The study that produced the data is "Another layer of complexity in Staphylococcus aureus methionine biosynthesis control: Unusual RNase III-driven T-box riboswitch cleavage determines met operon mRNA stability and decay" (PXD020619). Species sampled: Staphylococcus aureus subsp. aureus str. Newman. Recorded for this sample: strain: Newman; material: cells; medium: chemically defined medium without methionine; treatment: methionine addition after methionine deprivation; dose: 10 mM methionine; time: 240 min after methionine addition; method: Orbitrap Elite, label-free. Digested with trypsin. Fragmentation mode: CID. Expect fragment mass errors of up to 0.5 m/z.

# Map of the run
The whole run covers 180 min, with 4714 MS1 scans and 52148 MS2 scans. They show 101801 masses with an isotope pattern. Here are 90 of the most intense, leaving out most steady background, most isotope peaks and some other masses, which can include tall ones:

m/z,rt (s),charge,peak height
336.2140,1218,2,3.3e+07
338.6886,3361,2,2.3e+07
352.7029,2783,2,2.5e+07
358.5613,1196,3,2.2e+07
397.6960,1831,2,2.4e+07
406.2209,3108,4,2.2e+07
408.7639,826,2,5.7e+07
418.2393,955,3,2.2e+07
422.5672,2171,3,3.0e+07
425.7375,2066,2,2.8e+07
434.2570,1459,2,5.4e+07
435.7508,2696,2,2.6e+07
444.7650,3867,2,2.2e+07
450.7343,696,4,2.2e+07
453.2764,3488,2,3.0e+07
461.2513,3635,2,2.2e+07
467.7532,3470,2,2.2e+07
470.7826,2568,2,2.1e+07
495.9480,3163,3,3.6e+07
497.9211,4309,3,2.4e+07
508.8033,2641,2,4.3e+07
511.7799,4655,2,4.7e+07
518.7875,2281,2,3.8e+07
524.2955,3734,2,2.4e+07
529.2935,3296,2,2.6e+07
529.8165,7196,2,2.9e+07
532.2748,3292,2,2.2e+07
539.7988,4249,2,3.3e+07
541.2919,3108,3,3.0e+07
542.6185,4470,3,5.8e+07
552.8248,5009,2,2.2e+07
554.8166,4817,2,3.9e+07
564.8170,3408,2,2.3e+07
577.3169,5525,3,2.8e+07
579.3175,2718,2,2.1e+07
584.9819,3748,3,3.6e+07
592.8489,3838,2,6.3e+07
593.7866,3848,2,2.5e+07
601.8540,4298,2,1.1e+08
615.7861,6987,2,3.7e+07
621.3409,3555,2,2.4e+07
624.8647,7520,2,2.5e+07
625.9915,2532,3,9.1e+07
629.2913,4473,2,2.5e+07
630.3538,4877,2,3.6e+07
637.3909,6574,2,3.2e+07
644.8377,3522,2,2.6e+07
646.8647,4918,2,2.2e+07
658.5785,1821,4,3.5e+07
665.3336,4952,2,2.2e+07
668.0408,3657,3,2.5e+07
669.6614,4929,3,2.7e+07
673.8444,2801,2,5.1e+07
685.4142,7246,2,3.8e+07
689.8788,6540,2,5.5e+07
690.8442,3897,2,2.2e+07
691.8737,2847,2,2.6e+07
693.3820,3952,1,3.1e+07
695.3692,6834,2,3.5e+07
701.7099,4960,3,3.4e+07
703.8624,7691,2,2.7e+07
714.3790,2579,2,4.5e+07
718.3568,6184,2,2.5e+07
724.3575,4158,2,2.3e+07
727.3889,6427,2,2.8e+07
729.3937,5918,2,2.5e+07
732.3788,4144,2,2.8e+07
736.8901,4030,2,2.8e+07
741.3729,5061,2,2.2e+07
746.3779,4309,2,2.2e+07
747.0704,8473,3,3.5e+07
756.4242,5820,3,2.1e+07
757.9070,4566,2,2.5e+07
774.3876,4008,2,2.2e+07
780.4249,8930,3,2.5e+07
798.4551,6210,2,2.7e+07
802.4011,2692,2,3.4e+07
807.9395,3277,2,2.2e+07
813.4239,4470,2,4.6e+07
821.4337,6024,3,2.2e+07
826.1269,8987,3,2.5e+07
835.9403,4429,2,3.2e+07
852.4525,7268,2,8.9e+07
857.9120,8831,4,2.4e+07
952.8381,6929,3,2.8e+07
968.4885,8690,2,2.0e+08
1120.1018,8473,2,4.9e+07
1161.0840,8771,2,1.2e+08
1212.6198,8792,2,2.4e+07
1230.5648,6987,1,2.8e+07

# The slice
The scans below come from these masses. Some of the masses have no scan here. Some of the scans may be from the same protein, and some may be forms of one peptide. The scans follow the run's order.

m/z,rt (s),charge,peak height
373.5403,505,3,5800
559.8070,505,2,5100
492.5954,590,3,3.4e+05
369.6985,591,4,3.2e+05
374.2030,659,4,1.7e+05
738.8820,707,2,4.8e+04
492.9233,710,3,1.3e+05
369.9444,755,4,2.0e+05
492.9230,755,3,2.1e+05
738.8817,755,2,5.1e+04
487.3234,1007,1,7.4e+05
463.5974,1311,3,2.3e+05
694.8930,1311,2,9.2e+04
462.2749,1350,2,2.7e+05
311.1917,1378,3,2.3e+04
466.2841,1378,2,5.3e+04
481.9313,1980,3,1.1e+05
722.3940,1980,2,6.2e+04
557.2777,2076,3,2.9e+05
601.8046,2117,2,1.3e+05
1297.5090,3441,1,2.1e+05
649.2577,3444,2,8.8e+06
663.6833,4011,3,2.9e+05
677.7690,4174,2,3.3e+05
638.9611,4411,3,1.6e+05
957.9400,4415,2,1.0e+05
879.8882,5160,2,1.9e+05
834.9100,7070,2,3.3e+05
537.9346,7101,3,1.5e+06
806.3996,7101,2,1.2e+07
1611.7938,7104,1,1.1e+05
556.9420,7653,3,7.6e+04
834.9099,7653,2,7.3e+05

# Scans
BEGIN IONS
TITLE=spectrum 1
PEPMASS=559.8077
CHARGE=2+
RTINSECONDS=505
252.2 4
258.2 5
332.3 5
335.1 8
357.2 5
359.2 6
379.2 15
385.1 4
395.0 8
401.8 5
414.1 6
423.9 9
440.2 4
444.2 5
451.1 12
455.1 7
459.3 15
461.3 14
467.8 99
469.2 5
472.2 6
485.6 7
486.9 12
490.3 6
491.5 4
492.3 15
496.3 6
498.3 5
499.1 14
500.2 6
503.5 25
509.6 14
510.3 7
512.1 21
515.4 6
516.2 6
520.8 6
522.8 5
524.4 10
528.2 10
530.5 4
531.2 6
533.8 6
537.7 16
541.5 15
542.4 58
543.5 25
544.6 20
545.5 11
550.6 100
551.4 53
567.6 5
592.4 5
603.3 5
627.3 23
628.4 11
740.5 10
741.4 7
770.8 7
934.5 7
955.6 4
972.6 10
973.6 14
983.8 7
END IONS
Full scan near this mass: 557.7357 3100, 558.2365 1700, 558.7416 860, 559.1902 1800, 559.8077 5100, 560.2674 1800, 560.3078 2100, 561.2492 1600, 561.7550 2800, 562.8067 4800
Interpreted peaks: {"332.3": "y(3)", "379.2": "b(3)", "467.8": "y(8)++", "472.2": "y(5)-H2O", "486.9": "b(9)++", "490.3": "y(5)", "492.3": "b(4)", "503.5": "y(9)++", "550.6": "p-H2O++", "627.3": "y(6)", "628.4": "y(6) iso1", "740.5": "y(7)", "934.5": "y(8)", "955.6": "b(9)-NH3", "972.6": "b(9)"}
Leading candidate: IAH(+57.02)LHSANAK - very likely, 90%

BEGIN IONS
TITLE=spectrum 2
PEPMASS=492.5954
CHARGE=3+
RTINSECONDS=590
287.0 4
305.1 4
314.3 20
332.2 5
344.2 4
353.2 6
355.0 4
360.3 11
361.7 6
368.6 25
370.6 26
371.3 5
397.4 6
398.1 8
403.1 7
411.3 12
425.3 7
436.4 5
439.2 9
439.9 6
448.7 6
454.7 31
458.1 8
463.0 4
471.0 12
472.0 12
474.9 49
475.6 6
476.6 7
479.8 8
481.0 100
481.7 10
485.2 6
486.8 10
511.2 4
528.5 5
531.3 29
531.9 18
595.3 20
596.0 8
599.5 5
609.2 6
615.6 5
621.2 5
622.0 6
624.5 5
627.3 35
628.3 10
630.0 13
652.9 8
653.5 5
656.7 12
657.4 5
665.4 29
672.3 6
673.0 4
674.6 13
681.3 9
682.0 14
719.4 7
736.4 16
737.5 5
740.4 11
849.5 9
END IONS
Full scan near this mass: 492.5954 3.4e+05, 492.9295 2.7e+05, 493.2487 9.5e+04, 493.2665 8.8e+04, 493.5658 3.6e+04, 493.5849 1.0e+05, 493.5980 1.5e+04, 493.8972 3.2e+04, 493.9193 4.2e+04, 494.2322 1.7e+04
Compared with scan 1, this peptide measures about 357.16 Da heavier. The peaks in common include that scan's y(3), y(6) and y(7). Shifted by that mass, divided by the ion's charge: that scan's b(3) to 736.4 (b(7) here), b(4) to 849.5 (b(8) here), b(9)++ to 665.4 (b(13)++ here).
Interpreted peaks: {"287.0": "b(3)", "314.3": "y(6)++ or y(3)-H2O", "332.2": "y(3)", "368.6": "b(7)++", "370.6": "y(7)++", "403.1": "y(4)", "425.3": "b(8)++", "439.2": "y(8)++", "454.7": "y(13)+++", "474.9": "y(9)++", "486.8": "p-H2O+++", "511.2": "b(5)-NH3", "531.3": "y(10)++", "595.3": "y(11)++", "627.3": "y(6)", "628.3": "y(6) iso1", "630.0": "b(12)++", "652.9": "y(12)++", "665.4": "b(13)++", "681.3": "y(13)++", "736.4": "b(7)", "737.5": "b(7) iso1", "740.4": "y(7)", "849.5": "b(8)"}
Leading candidate: NGDKIAHLHSANAK - near certain, 99%

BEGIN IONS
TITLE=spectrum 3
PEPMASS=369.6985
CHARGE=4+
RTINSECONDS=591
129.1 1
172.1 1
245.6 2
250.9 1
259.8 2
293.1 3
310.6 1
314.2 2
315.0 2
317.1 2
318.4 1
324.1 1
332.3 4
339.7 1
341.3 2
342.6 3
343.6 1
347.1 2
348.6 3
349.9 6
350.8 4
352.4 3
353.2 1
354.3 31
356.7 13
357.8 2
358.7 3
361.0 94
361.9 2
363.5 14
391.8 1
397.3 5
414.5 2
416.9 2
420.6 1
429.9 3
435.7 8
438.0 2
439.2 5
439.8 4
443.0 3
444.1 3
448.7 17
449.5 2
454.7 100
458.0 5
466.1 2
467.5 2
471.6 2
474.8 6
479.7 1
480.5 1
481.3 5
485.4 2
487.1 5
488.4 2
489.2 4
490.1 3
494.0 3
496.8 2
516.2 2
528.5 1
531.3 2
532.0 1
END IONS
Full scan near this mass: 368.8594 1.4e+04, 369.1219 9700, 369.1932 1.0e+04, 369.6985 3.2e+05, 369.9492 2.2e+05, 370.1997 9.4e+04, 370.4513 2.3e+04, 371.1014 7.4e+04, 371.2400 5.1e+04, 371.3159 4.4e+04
Interpreted peaks: {"332.3": "y(3)", "448.7": "y(13)-H2O+++", "454.7": "y(13)+++"}
Leading candidate: NGDKIAHLHSANAK - near certain, 99%

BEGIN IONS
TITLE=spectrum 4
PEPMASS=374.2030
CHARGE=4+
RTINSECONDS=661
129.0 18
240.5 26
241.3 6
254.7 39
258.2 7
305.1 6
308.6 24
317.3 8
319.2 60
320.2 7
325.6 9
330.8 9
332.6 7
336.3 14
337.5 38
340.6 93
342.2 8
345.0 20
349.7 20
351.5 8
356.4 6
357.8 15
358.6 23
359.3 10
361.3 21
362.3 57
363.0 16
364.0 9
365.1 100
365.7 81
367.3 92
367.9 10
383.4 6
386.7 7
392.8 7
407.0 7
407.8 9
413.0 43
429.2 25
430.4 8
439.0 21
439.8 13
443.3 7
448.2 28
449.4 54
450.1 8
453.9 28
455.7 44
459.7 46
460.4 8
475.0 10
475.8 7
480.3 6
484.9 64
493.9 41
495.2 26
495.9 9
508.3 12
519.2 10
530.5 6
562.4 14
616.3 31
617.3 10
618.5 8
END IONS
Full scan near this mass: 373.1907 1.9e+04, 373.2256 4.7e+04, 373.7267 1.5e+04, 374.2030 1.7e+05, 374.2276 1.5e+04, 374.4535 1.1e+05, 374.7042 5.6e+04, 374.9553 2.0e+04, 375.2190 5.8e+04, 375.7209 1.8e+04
Interpreted peaks: {"129.0": "b(2)++", "365.1": "b(6)++", "429.2": "b(7)++"}
Leading candidate: KQTLEKEIDFSR - toss-up, 50% or another sequence or form - toss-up, 50%

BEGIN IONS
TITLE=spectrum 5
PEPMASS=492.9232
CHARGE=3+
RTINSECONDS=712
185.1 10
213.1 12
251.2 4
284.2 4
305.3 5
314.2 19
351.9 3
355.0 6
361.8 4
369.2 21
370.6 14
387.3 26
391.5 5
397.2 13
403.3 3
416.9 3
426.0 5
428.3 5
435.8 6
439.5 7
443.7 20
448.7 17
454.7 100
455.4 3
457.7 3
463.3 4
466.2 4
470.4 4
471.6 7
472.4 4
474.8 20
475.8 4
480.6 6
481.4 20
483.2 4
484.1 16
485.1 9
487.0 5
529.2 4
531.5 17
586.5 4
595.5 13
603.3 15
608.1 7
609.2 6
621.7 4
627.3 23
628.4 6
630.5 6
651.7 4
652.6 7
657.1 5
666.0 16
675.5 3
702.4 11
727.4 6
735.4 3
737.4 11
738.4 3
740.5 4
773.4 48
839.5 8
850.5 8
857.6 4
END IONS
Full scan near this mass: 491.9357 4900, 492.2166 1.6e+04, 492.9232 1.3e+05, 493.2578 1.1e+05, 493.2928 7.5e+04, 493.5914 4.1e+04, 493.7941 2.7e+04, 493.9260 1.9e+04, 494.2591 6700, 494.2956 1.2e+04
Relative to scan 2, this peptide measures about 0.98 Da heavier. The peaks in common include scan 2's y(4), y(6), y(7), y(7)++, y(9)++, y(10)++, y(11)++ and y(13)+++.
Interpreted peaks: {"314.2": "y(3)-H2O or y(6)++", "369.2": "b(7)++", "370.6": "y(7)++", "397.2": "y(11)+++", "403.3": "y(4)", "454.7": "y(13)+++", "474.8": "y(9)++", "531.5": "y(10)++", "595.5": "y(11)++", "627.3": "y(6)", "628.4": "y(6) iso1", "666.0": "b(13)++", "737.4": "b(7)", "738.4": "b(7) iso1", "740.5": "y(7)", "850.5": "b(8)"}
Leading candidate: N(+0.98)GDKIAHLHSANAK - very likely, 95%

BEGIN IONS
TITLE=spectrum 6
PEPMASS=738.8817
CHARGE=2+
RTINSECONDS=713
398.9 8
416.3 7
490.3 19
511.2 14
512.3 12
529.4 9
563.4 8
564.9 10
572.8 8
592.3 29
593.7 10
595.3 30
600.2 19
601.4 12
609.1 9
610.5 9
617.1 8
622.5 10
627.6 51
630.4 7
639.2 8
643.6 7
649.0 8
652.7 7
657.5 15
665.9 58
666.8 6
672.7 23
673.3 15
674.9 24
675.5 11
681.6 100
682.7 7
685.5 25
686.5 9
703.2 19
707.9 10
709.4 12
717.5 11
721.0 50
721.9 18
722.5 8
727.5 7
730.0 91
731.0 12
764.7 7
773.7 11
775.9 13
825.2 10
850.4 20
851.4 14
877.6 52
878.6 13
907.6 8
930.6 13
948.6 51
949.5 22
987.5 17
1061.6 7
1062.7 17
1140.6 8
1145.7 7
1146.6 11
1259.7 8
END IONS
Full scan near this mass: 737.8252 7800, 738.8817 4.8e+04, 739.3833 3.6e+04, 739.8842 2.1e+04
The same neutral mass as scan 5, in a different charge state and at about the same time. Recurring here: that scan's b(8), b(13)++, y(6) and y(11)++.
Interpreted peaks: {"416.3": "b(4)", "490.3": "y(5)", "511.2": "b(5)-H2O", "529.4": "b(5)", "595.3": "y(11)++", "600.2": "b(6)", "627.6": "y(6)", "630.4": "b(12)++", "665.9": "b(13)++", "681.6": "y(13)++", "722.5": "y(7)-H2O", "730.0": "p-H2O++", "850.4": "b(8)", "851.4": "b(8) iso1", "877.6": "y(8)", "878.6": "y(8) iso1", "930.6": "y(9)-H2O", "948.6": "y(9)", "949.5": "y(9) iso1", "987.5": "b(9)", "1061.6": "y(10)", "1145.7": "b(11)", "1259.7": "b(12)"}
Leading candidate: N(+0.98)GDKIAHLHSANAK - very likely, 95%

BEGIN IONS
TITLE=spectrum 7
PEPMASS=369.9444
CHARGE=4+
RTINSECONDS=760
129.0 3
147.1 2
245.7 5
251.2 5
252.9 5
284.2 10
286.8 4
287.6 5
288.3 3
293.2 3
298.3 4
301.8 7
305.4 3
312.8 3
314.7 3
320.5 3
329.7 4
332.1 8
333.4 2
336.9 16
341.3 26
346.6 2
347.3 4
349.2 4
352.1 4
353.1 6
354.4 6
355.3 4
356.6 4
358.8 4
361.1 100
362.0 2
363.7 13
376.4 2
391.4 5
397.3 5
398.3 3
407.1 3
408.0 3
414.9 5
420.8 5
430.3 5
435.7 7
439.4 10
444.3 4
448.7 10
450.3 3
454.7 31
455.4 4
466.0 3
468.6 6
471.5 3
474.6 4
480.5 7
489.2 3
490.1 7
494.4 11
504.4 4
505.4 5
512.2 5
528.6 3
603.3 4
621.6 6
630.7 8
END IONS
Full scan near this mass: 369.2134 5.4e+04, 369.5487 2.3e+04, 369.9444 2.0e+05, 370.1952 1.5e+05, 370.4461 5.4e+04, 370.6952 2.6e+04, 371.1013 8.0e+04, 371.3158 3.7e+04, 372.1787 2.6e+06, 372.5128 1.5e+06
Compared with scan 2, the neutral mass is about 0.98 Da heavier. Recurring here: that scan's y(3), y(8)++ and y(13)+++.
Interpreted peaks: {"284.2": "b(8)+++", "332.1": "y(3)", "439.4": "y(8)++", "448.7": "y(13)-H2O+++", "454.7": "y(13)+++", "490.1": "y(5)", "494.4": "b(9)++"}
Leading candidate: N(+0.98)GDKIAHLHSANAK - very likely, 85% or another sequence or form - long shot, 15%

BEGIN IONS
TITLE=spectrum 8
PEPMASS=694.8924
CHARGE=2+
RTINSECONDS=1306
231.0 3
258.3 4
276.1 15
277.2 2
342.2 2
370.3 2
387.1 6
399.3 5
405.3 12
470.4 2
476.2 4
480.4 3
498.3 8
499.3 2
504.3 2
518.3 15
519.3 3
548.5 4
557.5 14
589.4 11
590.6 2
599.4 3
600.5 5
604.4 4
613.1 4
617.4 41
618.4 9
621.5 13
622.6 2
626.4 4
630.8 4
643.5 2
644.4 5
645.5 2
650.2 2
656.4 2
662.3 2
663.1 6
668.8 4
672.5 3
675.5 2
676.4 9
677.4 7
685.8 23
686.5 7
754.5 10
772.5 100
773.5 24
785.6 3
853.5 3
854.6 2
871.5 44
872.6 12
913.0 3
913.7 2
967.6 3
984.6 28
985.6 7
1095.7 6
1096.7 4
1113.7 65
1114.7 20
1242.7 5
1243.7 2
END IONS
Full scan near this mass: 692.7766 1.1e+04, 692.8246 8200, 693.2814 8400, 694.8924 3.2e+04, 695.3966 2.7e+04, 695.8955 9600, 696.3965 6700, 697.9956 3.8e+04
Interpreted peaks: {"276.1": "y(2) or b(2)", "405.3": "y(3) or b(3)", "476.2": "y(4)", "518.3": "b(4)", "519.3": "b(4) iso1", "557.5": "y(10)++ or b(10)++", "589.4": "a(5)", "599.4": "b(5)-H2O", "604.4": "y(5)", "617.4": "b(5)", "618.4": "b(5) iso1", "621.5": "y(11)++", "685.8": "p-H2O++", "754.5": "y(7)-H2O", "772.5": "y(7)", "773.5": "y(7) iso1", "785.6": "b(7)", "853.5": "y(8)-H2O", "854.6": "y(8)-H2O iso1", "871.5": "y(8)", "872.6": "y(8) iso1", "984.6": "y(9) or b(9)", "1113.7": "y(10)", "1114.7": "y(10) iso1", "1242.7": "b(11)", "1243.7": "b(11) iso1"}
Leading candidate: FKEIVPAKAEEK - near certain, 99%

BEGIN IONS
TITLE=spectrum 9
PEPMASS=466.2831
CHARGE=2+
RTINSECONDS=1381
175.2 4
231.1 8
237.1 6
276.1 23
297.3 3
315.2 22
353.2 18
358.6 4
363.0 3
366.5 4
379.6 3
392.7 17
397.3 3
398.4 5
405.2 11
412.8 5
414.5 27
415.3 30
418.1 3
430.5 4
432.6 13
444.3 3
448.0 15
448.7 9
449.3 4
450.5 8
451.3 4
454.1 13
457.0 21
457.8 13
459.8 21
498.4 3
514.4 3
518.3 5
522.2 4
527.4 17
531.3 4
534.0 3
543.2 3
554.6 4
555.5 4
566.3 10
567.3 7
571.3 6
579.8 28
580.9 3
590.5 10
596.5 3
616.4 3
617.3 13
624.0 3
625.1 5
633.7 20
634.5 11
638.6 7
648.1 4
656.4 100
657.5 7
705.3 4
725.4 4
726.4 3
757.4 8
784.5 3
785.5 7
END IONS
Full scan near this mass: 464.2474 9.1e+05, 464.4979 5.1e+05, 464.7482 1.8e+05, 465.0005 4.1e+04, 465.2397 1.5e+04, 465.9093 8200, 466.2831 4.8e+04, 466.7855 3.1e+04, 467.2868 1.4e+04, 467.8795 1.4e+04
Against scan 8, the neutral mass is about 457.22 Da lighter. Shared peaks include that scan's b(4), b(5) and b(7). Shifted by that mass, divided by the ion's charge: that scan's y(7) to 315.2 (y(3) here), y(10) to 656.4 (y(6) here), y(11)++ to 392.7 (y(7)++ here).
Interpreted peaks: {"276.1": "b(2)", "297.3": "y(3)-H2O", "315.2": "y(3)", "392.7": "y(7)++", "405.2": "b(3)", "518.3": "b(4)", "527.4": "y(5)", "617.3": "b(5)", "656.4": "y(6)", "657.5": "y(6) iso1", "757.4": "a(7)", "784.5": "y(7)", "785.5": "b(7)"}
Leading candidate: FKEIVPAK - near certain, 99%

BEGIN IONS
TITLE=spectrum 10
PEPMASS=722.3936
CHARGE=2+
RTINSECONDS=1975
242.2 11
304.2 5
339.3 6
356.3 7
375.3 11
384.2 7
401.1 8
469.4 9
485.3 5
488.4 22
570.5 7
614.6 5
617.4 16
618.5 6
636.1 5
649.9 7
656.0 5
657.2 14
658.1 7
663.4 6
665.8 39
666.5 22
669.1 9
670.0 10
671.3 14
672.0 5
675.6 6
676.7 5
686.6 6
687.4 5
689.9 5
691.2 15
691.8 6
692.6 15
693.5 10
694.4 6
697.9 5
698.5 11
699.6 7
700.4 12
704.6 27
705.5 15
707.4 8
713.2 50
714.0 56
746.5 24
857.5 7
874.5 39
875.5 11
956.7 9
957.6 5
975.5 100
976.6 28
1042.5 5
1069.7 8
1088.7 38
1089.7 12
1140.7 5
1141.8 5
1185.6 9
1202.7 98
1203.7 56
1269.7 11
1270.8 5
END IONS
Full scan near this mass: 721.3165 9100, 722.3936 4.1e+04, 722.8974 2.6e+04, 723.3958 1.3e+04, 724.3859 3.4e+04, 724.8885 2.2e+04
Interpreted peaks: {"242.2": "b(2)", "304.2": "y(2)", "339.3": "b(3)-NH3", "356.3": "b(3)", "375.3": "y(3)", "469.4": "b(4)", "488.4": "y(4)", "570.5": "b(5)", "617.4": "y(5)", "618.5": "y(5) iso1", "665.8": "y(11)++", "698.5": "b(6)", "713.2": "p-H2O++", "746.5": "y(6)", "857.5": "y(7)-NH3", "874.5": "y(7)", "875.5": "y(7) iso1", "956.7": "b(8)", "975.5": "y(8)", "976.6": "y(8) iso1", "1069.7": "b(9)", "1088.7": "y(9)", "1089.7": "y(9) iso1", "1140.7": "b(10)", "1185.6": "y(10)-NH3", "1202.7": "y(10)", "1203.7": "y(10) iso1", "1269.7": "b(11)", "1270.8": "b(11) iso1"}
Leading candidate: IKNLTQEELAER - near certain, 99%

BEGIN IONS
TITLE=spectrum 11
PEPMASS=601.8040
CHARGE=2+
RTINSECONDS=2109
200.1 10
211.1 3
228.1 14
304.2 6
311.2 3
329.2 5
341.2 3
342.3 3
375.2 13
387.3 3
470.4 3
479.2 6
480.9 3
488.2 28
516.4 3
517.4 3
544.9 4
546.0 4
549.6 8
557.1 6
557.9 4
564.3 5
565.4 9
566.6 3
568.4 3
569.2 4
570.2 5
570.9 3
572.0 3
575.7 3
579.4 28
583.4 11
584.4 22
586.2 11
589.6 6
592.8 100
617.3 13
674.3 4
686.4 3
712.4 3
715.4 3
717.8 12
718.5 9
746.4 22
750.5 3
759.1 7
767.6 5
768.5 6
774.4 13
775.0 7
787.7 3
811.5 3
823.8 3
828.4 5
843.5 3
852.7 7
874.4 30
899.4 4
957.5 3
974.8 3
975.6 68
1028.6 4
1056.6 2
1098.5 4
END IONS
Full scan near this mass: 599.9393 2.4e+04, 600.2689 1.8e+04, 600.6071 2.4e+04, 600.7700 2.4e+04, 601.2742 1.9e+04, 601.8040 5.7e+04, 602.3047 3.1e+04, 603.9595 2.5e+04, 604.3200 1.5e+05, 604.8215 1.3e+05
Compared with scan 10, the neutral mass is about 241.18 Da lighter. Recurring here: that scan's y(2), y(3), y(4), y(5), y(6), y(7) and y(8). Shifted by that mass: that scan's b(4) to 228.1 (b(2) here), b(5) to 329.2 (b(3) here), b(8) to 715.4 (b(6) here), b(9) to 828.4 (b(7) here), b(10) to 899.4 (b(8) here).
Interpreted peaks: {"200.1": "a(2)", "211.1": "b(2)-NH3", "228.1": "b(2)", "304.2": "y(2)", "311.2": "b(3)-H2O", "329.2": "b(3)", "375.2": "y(3)", "488.2": "y(4)", "569.2": "b(5)-NH3", "586.2": "b(5)", "592.8": "p-H2O++", "617.3": "y(5)", "715.4": "b(6)", "746.4": "y(6)", "828.4": "b(7)", "874.4": "y(7)", "899.4": "b(8)", "957.5": "y(8)-H2O", "975.6": "y(8)", "1028.6": "b(9)"}
Leading candidate: NLTQEELAER - near certain, 99%

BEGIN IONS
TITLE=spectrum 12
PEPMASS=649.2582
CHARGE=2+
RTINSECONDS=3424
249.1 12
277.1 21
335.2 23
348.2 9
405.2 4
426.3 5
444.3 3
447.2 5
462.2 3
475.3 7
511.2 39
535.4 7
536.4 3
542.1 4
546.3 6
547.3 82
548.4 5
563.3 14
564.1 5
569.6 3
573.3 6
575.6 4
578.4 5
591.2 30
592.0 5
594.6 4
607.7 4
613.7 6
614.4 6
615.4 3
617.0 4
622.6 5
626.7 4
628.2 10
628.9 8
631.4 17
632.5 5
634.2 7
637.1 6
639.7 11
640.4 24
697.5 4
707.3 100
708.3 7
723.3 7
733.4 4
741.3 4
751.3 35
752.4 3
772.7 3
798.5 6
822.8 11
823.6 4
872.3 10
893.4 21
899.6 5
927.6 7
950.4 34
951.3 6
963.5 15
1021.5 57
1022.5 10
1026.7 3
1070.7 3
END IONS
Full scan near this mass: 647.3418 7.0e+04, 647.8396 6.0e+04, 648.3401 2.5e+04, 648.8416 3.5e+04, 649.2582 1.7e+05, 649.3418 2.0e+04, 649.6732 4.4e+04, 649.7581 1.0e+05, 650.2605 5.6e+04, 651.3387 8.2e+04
Interpreted peaks: {"249.1": "a(2)", "277.1": "b(2)", "335.2": "y(2)", "348.2": "b(3)", "405.2": "b(4)", "447.2": "y(6)++", "511.2": "y(8)++", "547.3": "y(4)", "548.4": "y(4) iso1", "563.3": "a(5)", "573.3": "b(5)-H2O", "591.2": "b(5)", "592.0": "b(5) iso1", "640.4": "p-H2O++", "707.3": "y(5)", "708.3": "y(5) iso1", "723.3": "a(6)", "733.4": "b(6)-H2O", "751.3": "b(6)", "752.4": "b(6) iso1", "893.4": "y(6)", "950.4": "y(7)", "951.3": "y(7) iso1", "963.5": "b(8)", "1021.5": "y(8)", "1022.5": "y(8) iso1"}
Leading candidate: FEAGWC(+57.02)PDC(+57.02)R - near certain, 99%

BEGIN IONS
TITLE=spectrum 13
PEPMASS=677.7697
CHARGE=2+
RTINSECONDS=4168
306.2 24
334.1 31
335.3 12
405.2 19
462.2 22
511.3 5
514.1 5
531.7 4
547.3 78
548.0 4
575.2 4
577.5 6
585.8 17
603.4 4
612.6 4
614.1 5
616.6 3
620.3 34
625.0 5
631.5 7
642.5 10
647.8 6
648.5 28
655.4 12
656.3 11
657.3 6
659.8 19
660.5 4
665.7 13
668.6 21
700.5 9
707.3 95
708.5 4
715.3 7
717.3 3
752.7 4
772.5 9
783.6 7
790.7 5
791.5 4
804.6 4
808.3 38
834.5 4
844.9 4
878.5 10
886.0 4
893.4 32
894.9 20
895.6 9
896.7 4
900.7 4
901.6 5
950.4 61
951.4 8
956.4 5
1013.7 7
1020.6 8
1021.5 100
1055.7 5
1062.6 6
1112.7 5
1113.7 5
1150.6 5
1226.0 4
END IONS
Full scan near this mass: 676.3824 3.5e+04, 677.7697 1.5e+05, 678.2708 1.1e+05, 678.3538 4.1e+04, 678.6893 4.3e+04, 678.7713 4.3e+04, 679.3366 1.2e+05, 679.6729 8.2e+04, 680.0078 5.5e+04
Relative to scan 12, this peptide measures about 57.02 Da heavier. Recurring here: that scan's y(2), y(4), y(5), y(6), y(7), y(8) and y(8)++. Shifted by that mass: scan 12's b(2) to 334.1, b(3) to 405.2, b(4) to 462.2, b(5) to 648.5, b(6) to 808.3.
Interpreted peaks: {"306.2": "a(2)", "334.1": "b(2)", "335.3": "y(2)", "405.2": "b(3)", "462.2": "b(4)", "511.3": "y(8)++", "547.3": "y(4)", "648.5": "b(5)", "707.3": "y(5)", "708.5": "y(5) iso1", "808.3": "b(6)", "893.4": "y(6)", "950.4": "y(7)", "951.4": "y(7) iso1", "1020.6": "b(8)", "1021.5": "y(8)", "1150.6": "y(9)"}
Leading candidate: (+57.02)-FEAGWC(+57.02)PDC(+57.02)R - very likely, 85% or another sequence or form - long shot, 15%

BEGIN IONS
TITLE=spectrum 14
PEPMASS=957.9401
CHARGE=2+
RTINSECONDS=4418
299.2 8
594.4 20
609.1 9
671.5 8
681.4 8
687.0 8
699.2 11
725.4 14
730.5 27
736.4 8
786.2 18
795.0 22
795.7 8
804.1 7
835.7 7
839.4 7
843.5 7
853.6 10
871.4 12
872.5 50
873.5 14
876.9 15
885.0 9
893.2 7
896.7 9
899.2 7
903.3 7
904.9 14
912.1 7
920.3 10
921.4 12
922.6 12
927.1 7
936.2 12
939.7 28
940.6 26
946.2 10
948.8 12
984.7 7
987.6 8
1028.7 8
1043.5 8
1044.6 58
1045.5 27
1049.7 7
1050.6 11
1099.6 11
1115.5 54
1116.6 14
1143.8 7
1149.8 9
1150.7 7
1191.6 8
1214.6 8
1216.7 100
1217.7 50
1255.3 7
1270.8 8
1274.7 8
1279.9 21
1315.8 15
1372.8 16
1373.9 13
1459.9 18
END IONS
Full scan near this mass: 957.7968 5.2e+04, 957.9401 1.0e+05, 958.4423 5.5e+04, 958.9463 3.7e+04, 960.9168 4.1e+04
Interpreted peaks: {"299.2": "a(2)", "594.4": "y(5)", "609.1": "y(11)++", "671.5": "a(6)", "681.4": "b(6)-H2O", "687.0": "y(13)++", "699.2": "b(6)", "725.4": "y(6)", "730.5": "y(14)++", "795.0": "y(15)++", "843.5": "a(8)", "871.4": "b(8)", "872.5": "y(7)", "873.5": "y(7) iso1", "948.8": "p-H2O++", "987.6": "y(8)", "1043.5": "b(10)", "1044.6": "y(9)", "1045.5": "y(9) iso1", "1115.5": "y(10)", "1116.6": "y(10) iso1", "1216.7": "y(11)", "1217.7": "y(11) iso1", "1315.8": "y(12)", "1372.8": "y(13)", "1373.9": "y(13) iso1", "1459.9": "y(14)"}
Leading candidate: YYESGVTAGDFMGAYKR - near certain, 99%

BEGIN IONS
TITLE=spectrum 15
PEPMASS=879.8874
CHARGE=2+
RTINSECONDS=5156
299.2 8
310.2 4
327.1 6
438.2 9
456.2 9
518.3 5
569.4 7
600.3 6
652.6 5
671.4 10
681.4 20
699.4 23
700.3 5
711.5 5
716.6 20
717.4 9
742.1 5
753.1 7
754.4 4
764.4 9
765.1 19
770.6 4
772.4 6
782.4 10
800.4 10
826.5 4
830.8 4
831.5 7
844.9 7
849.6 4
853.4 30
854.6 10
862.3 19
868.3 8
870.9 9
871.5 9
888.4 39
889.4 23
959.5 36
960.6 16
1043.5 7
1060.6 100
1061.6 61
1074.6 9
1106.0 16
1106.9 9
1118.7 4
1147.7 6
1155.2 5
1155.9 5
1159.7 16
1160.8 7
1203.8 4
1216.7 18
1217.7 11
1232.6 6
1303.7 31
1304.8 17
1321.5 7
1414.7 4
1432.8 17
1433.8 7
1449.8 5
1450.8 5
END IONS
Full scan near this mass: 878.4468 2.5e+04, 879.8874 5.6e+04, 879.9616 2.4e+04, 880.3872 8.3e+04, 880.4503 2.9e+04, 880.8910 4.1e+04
Compared with scan 14, this peptide measures about 156.11 Da lighter. The peaks in common include scan 14's b(6). Shifted by that mass: that scan's y(6) to 569.4 (y(5) here), y(7) to 716.6 (y(6) here), y(8) to 831.5 (y(7) here), y(9) to 888.4 (y(8) here), y(10) to 959.5 (y(9) here).
Interpreted peaks: {"299.2": "a(2)", "327.1": "b(2)", "438.2": "b(3)-H2O or y(4)", "456.2": "b(3)", "569.4": "y(5)", "600.3": "b(5)", "652.6": "y(13)++", "671.4": "a(6)", "681.4": "b(6)-H2O", "699.4": "b(6)", "700.3": "b(6) iso1", "716.6": "y(6)", "717.4": "y(6) iso1", "772.4": "a(7)", "782.4": "b(7)-H2O", "800.4": "b(7)", "831.5": "y(7)", "853.4": "b(8)-H2O", "854.6": "b(8)-H2O iso1", "870.9": "p-H2O++", "888.4": "y(8)", "889.4": "y(8) iso1", "959.5": "y(9)", "960.6": "y(9) iso1", "1060.6": "y(10)", "1061.6": "y(10) iso1", "1159.7": "y(11)", "1160.8": "y(11) iso1", "1216.7": "y(12)", "1217.7": "y(12) iso1", "1303.7": "y(13)", "1304.8": "y(13) iso1", "1321.5": "b(12)", "1414.7": "y(14)-H2O", "1432.8": "y(14)", "1433.8": "y(14) iso1", "1449.8": "b(14)"}
Leading candidate: YYESGVTAGDFMGAYK - near certain, 99%

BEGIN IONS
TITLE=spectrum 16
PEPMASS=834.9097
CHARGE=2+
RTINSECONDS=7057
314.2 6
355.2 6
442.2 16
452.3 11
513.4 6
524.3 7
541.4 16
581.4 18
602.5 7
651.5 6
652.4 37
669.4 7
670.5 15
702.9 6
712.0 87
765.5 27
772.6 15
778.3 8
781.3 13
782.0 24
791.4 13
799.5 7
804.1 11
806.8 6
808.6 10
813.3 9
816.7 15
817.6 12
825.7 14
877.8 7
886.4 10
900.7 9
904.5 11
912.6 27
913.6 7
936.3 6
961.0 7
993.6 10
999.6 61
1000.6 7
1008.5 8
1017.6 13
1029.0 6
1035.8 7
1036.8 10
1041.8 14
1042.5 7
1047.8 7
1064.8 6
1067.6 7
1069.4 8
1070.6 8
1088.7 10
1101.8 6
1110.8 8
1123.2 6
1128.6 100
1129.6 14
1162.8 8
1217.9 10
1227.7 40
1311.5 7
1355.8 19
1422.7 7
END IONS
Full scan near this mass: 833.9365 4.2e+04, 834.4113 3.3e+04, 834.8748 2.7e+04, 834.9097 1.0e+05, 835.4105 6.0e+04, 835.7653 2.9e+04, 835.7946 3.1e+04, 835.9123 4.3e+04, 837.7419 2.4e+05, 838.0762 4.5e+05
Interpreted peaks: nothing assigned
Leading candidate: not identified

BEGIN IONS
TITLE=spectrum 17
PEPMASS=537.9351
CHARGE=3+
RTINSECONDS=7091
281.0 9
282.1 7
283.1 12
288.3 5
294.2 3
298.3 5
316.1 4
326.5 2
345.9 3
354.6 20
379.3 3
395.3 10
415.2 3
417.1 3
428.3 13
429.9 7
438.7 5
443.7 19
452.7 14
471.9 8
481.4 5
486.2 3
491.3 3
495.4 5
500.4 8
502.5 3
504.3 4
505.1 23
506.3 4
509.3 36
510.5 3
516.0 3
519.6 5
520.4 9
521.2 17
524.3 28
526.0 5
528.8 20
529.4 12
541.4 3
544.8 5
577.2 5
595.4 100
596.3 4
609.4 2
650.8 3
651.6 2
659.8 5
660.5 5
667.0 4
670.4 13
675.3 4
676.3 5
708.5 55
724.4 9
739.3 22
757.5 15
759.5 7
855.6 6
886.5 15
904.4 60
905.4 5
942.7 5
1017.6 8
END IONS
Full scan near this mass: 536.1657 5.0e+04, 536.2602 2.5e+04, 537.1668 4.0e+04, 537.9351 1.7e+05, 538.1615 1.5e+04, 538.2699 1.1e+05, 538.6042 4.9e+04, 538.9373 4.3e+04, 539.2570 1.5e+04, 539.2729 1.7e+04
Interpreted peaks: {"294.2": "y(2)", "298.3": "y(5)++", "379.3": "b(7)++", "395.3": "y(3)", "428.3": "y(7)++", "452.7": "b(8)++", "471.9": "y(8)++", "500.4": "b(9)-H2O++", "509.3": "b(9)++", "524.3": "y(4)", "541.4": "b(5)", "544.8": "b(10)++", "595.4": "y(5)", "596.3": "y(5) iso1", "609.4": "b(11)++", "670.4": "b(6)", "708.5": "y(6)", "724.4": "b(13)-H2O++", "757.5": "b(7)", "855.6": "y(7)", "886.5": "b(8)-H2O", "904.4": "b(8)", "905.4": "b(8) iso1", "942.7": "y(8)", "1017.6": "b(9)"}
Leading candidate: SPEQVESFLAETFK - near certain, 99%

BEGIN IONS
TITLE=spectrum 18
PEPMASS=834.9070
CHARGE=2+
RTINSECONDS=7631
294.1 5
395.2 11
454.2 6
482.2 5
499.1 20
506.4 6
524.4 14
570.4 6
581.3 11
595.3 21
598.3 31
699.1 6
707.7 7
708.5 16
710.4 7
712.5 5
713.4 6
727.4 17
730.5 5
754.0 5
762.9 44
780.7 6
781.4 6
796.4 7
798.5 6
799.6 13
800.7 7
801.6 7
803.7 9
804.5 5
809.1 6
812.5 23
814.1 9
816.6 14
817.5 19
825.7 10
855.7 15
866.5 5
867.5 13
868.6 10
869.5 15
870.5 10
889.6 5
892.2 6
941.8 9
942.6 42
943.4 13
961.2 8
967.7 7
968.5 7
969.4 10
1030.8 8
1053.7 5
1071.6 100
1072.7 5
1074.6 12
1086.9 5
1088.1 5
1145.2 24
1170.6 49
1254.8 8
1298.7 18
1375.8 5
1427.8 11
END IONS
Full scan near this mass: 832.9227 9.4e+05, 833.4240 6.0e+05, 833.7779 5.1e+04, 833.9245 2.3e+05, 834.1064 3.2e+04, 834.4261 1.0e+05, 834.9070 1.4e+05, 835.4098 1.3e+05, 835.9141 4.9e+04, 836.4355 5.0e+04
Compared with scan 17, the neutral mass is about 57.02 Da heavier. Recurring here: scan 17's y(2), y(3), y(4), y(5), y(6), y(7) and y(8). Shifted by that mass: that scan's b(5) to 598.3, b(6) to 727.4, b(9) to 1074.6.
Interpreted peaks: {"294.1": "y(2)", "395.2": "y(3)", "482.2": "b(4)-NH3", "499.1": "b(4)", "506.4": "y(4)-H2O", "524.4": "y(4)", "570.4": "a(5)", "581.3": "b(5)-NH3", "595.3": "y(5)", "598.3": "b(5)", "708.5": "y(6)", "710.4": "b(6)-NH3", "727.4": "b(6)", "762.9": "y(13)++", "796.4": "b(7)-H2O", "825.7": "p-H2O++", "855.7": "y(7)", "942.6": "y(8)", "1053.7": "y(9)-H2O", "1071.6": "y(9)", "1072.7": "y(9) iso1", "1074.6": "b(9)", "1170.6": "y(10)", "1298.7": "y(11)", "1375.8": "b(12)", "1427.8": "y(12)"}
Leading candidate: (+57.02)-SPEQVESFLAETFK - very likely, 85% or another sequence or form - long shot, 15%

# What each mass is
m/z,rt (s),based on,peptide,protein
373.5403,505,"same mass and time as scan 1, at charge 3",IAH(+57.02)LHSANAK,Uncharacterized protein (A0A0H3K7P7)
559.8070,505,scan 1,IAH(+57.02)LHSANAK,Uncharacterized protein (A0A0H3K7P7)
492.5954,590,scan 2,NGDKIAHLHSANAK,Uncharacterized protein (A0A0H3K7P7)
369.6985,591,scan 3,NGDKIAHLHSANAK,Uncharacterized protein (A0A0H3K7P7)
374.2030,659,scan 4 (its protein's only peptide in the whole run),KQTLEKEIDFSR (only a guess),"rep, if the peptide is right (rests on one peptide)"
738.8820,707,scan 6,N(+0.98)GDKIAHLHSANAK,Uncharacterized protein (A0A0H3K7P7)
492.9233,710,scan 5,N(+0.98)GDKIAHLHSANAK,Uncharacterized protein (A0A0H3K7P7)
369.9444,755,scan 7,N(+0.98)GDKIAHLHSANAK,Uncharacterized protein (A0A0H3K7P7)
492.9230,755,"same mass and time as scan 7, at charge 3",N(+0.98)GDKIAHLHSANAK,Uncharacterized protein (A0A0H3K7P7)
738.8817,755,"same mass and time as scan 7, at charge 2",N(+0.98)GDKIAHLHSANAK,Uncharacterized protein (A0A0H3K7P7)
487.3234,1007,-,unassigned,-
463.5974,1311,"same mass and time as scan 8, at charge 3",FKEIVPAKAEEK,NWMN_0963
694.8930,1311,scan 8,FKEIVPAKAEEK,NWMN_0963
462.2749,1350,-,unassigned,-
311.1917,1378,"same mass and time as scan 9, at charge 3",FKEIVPAK,NWMN_0963
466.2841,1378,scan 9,FKEIVPAK,NWMN_0963
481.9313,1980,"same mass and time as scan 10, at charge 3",IKNLTQEELAER,Uncharacterized protein (A0A0H3KFQ1)
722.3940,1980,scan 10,IKNLTQEELAER,Uncharacterized protein (A0A0H3KFQ1)
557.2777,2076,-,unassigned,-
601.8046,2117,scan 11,NLTQEELAER,Uncharacterized protein (A0A0H3KFQ1)
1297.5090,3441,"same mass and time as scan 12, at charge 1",FEAGWC(+57.02)PDC(+57.02)R,Uncharacterized protein (A0A0H3K7P7)
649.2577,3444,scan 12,FEAGWC(+57.02)PDC(+57.02)R,Uncharacterized protein (A0A0H3K7P7)
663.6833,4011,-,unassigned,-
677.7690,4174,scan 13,(+57.02)-FEAGWC(+57.02)PDC(+57.02)R,Uncharacterized protein (A0A0H3K7P7)
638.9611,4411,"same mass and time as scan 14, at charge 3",YYESGVTAGDFMGAYKR,NWMN_0963
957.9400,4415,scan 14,YYESGVTAGDFMGAYKR,NWMN_0963
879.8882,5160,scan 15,YYESGVTAGDFMGAYK,NWMN_0963
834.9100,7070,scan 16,unassigned,-
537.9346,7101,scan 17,SPEQVESFLAETFK,Uncharacterized protein (A0A0H3K7P7)
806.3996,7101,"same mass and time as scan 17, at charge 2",SPEQVESFLAETFK,Uncharacterized protein (A0A0H3K7P7)
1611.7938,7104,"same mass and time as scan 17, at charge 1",SPEQVESFLAETFK,Uncharacterized protein (A0A0H3K7P7)
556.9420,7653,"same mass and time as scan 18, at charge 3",(+57.02)-SPEQVESFLAETFK,Uncharacterized protein (A0A0H3K7P7)
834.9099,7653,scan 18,(+57.02)-SPEQVESFLAETFK,Uncharacterized protein (A0A0H3K7P7)

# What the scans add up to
- Scans 1, 2, 3, 5, 6, 7, 12, 13, 17 and 18: 4 peptides of Uncharacterized protein (NWMN_0774, A0A0H3K7P7). These scans cover residues 24-33 and 79-106 of its 106 residues.
- Scans 8, 9, 14 and 15: 4 peptides of UPF0223 protein NWMN_0963 (NWMN_0963, A6QFV3). These scans cover residues 29-57 of its 91 residues.
- Scans 10 and 11: 2 peptides of Uncharacterized protein (NWMN_0964, A0A0H3KFQ1). These scans cover residues 13-24 of its 179 residues.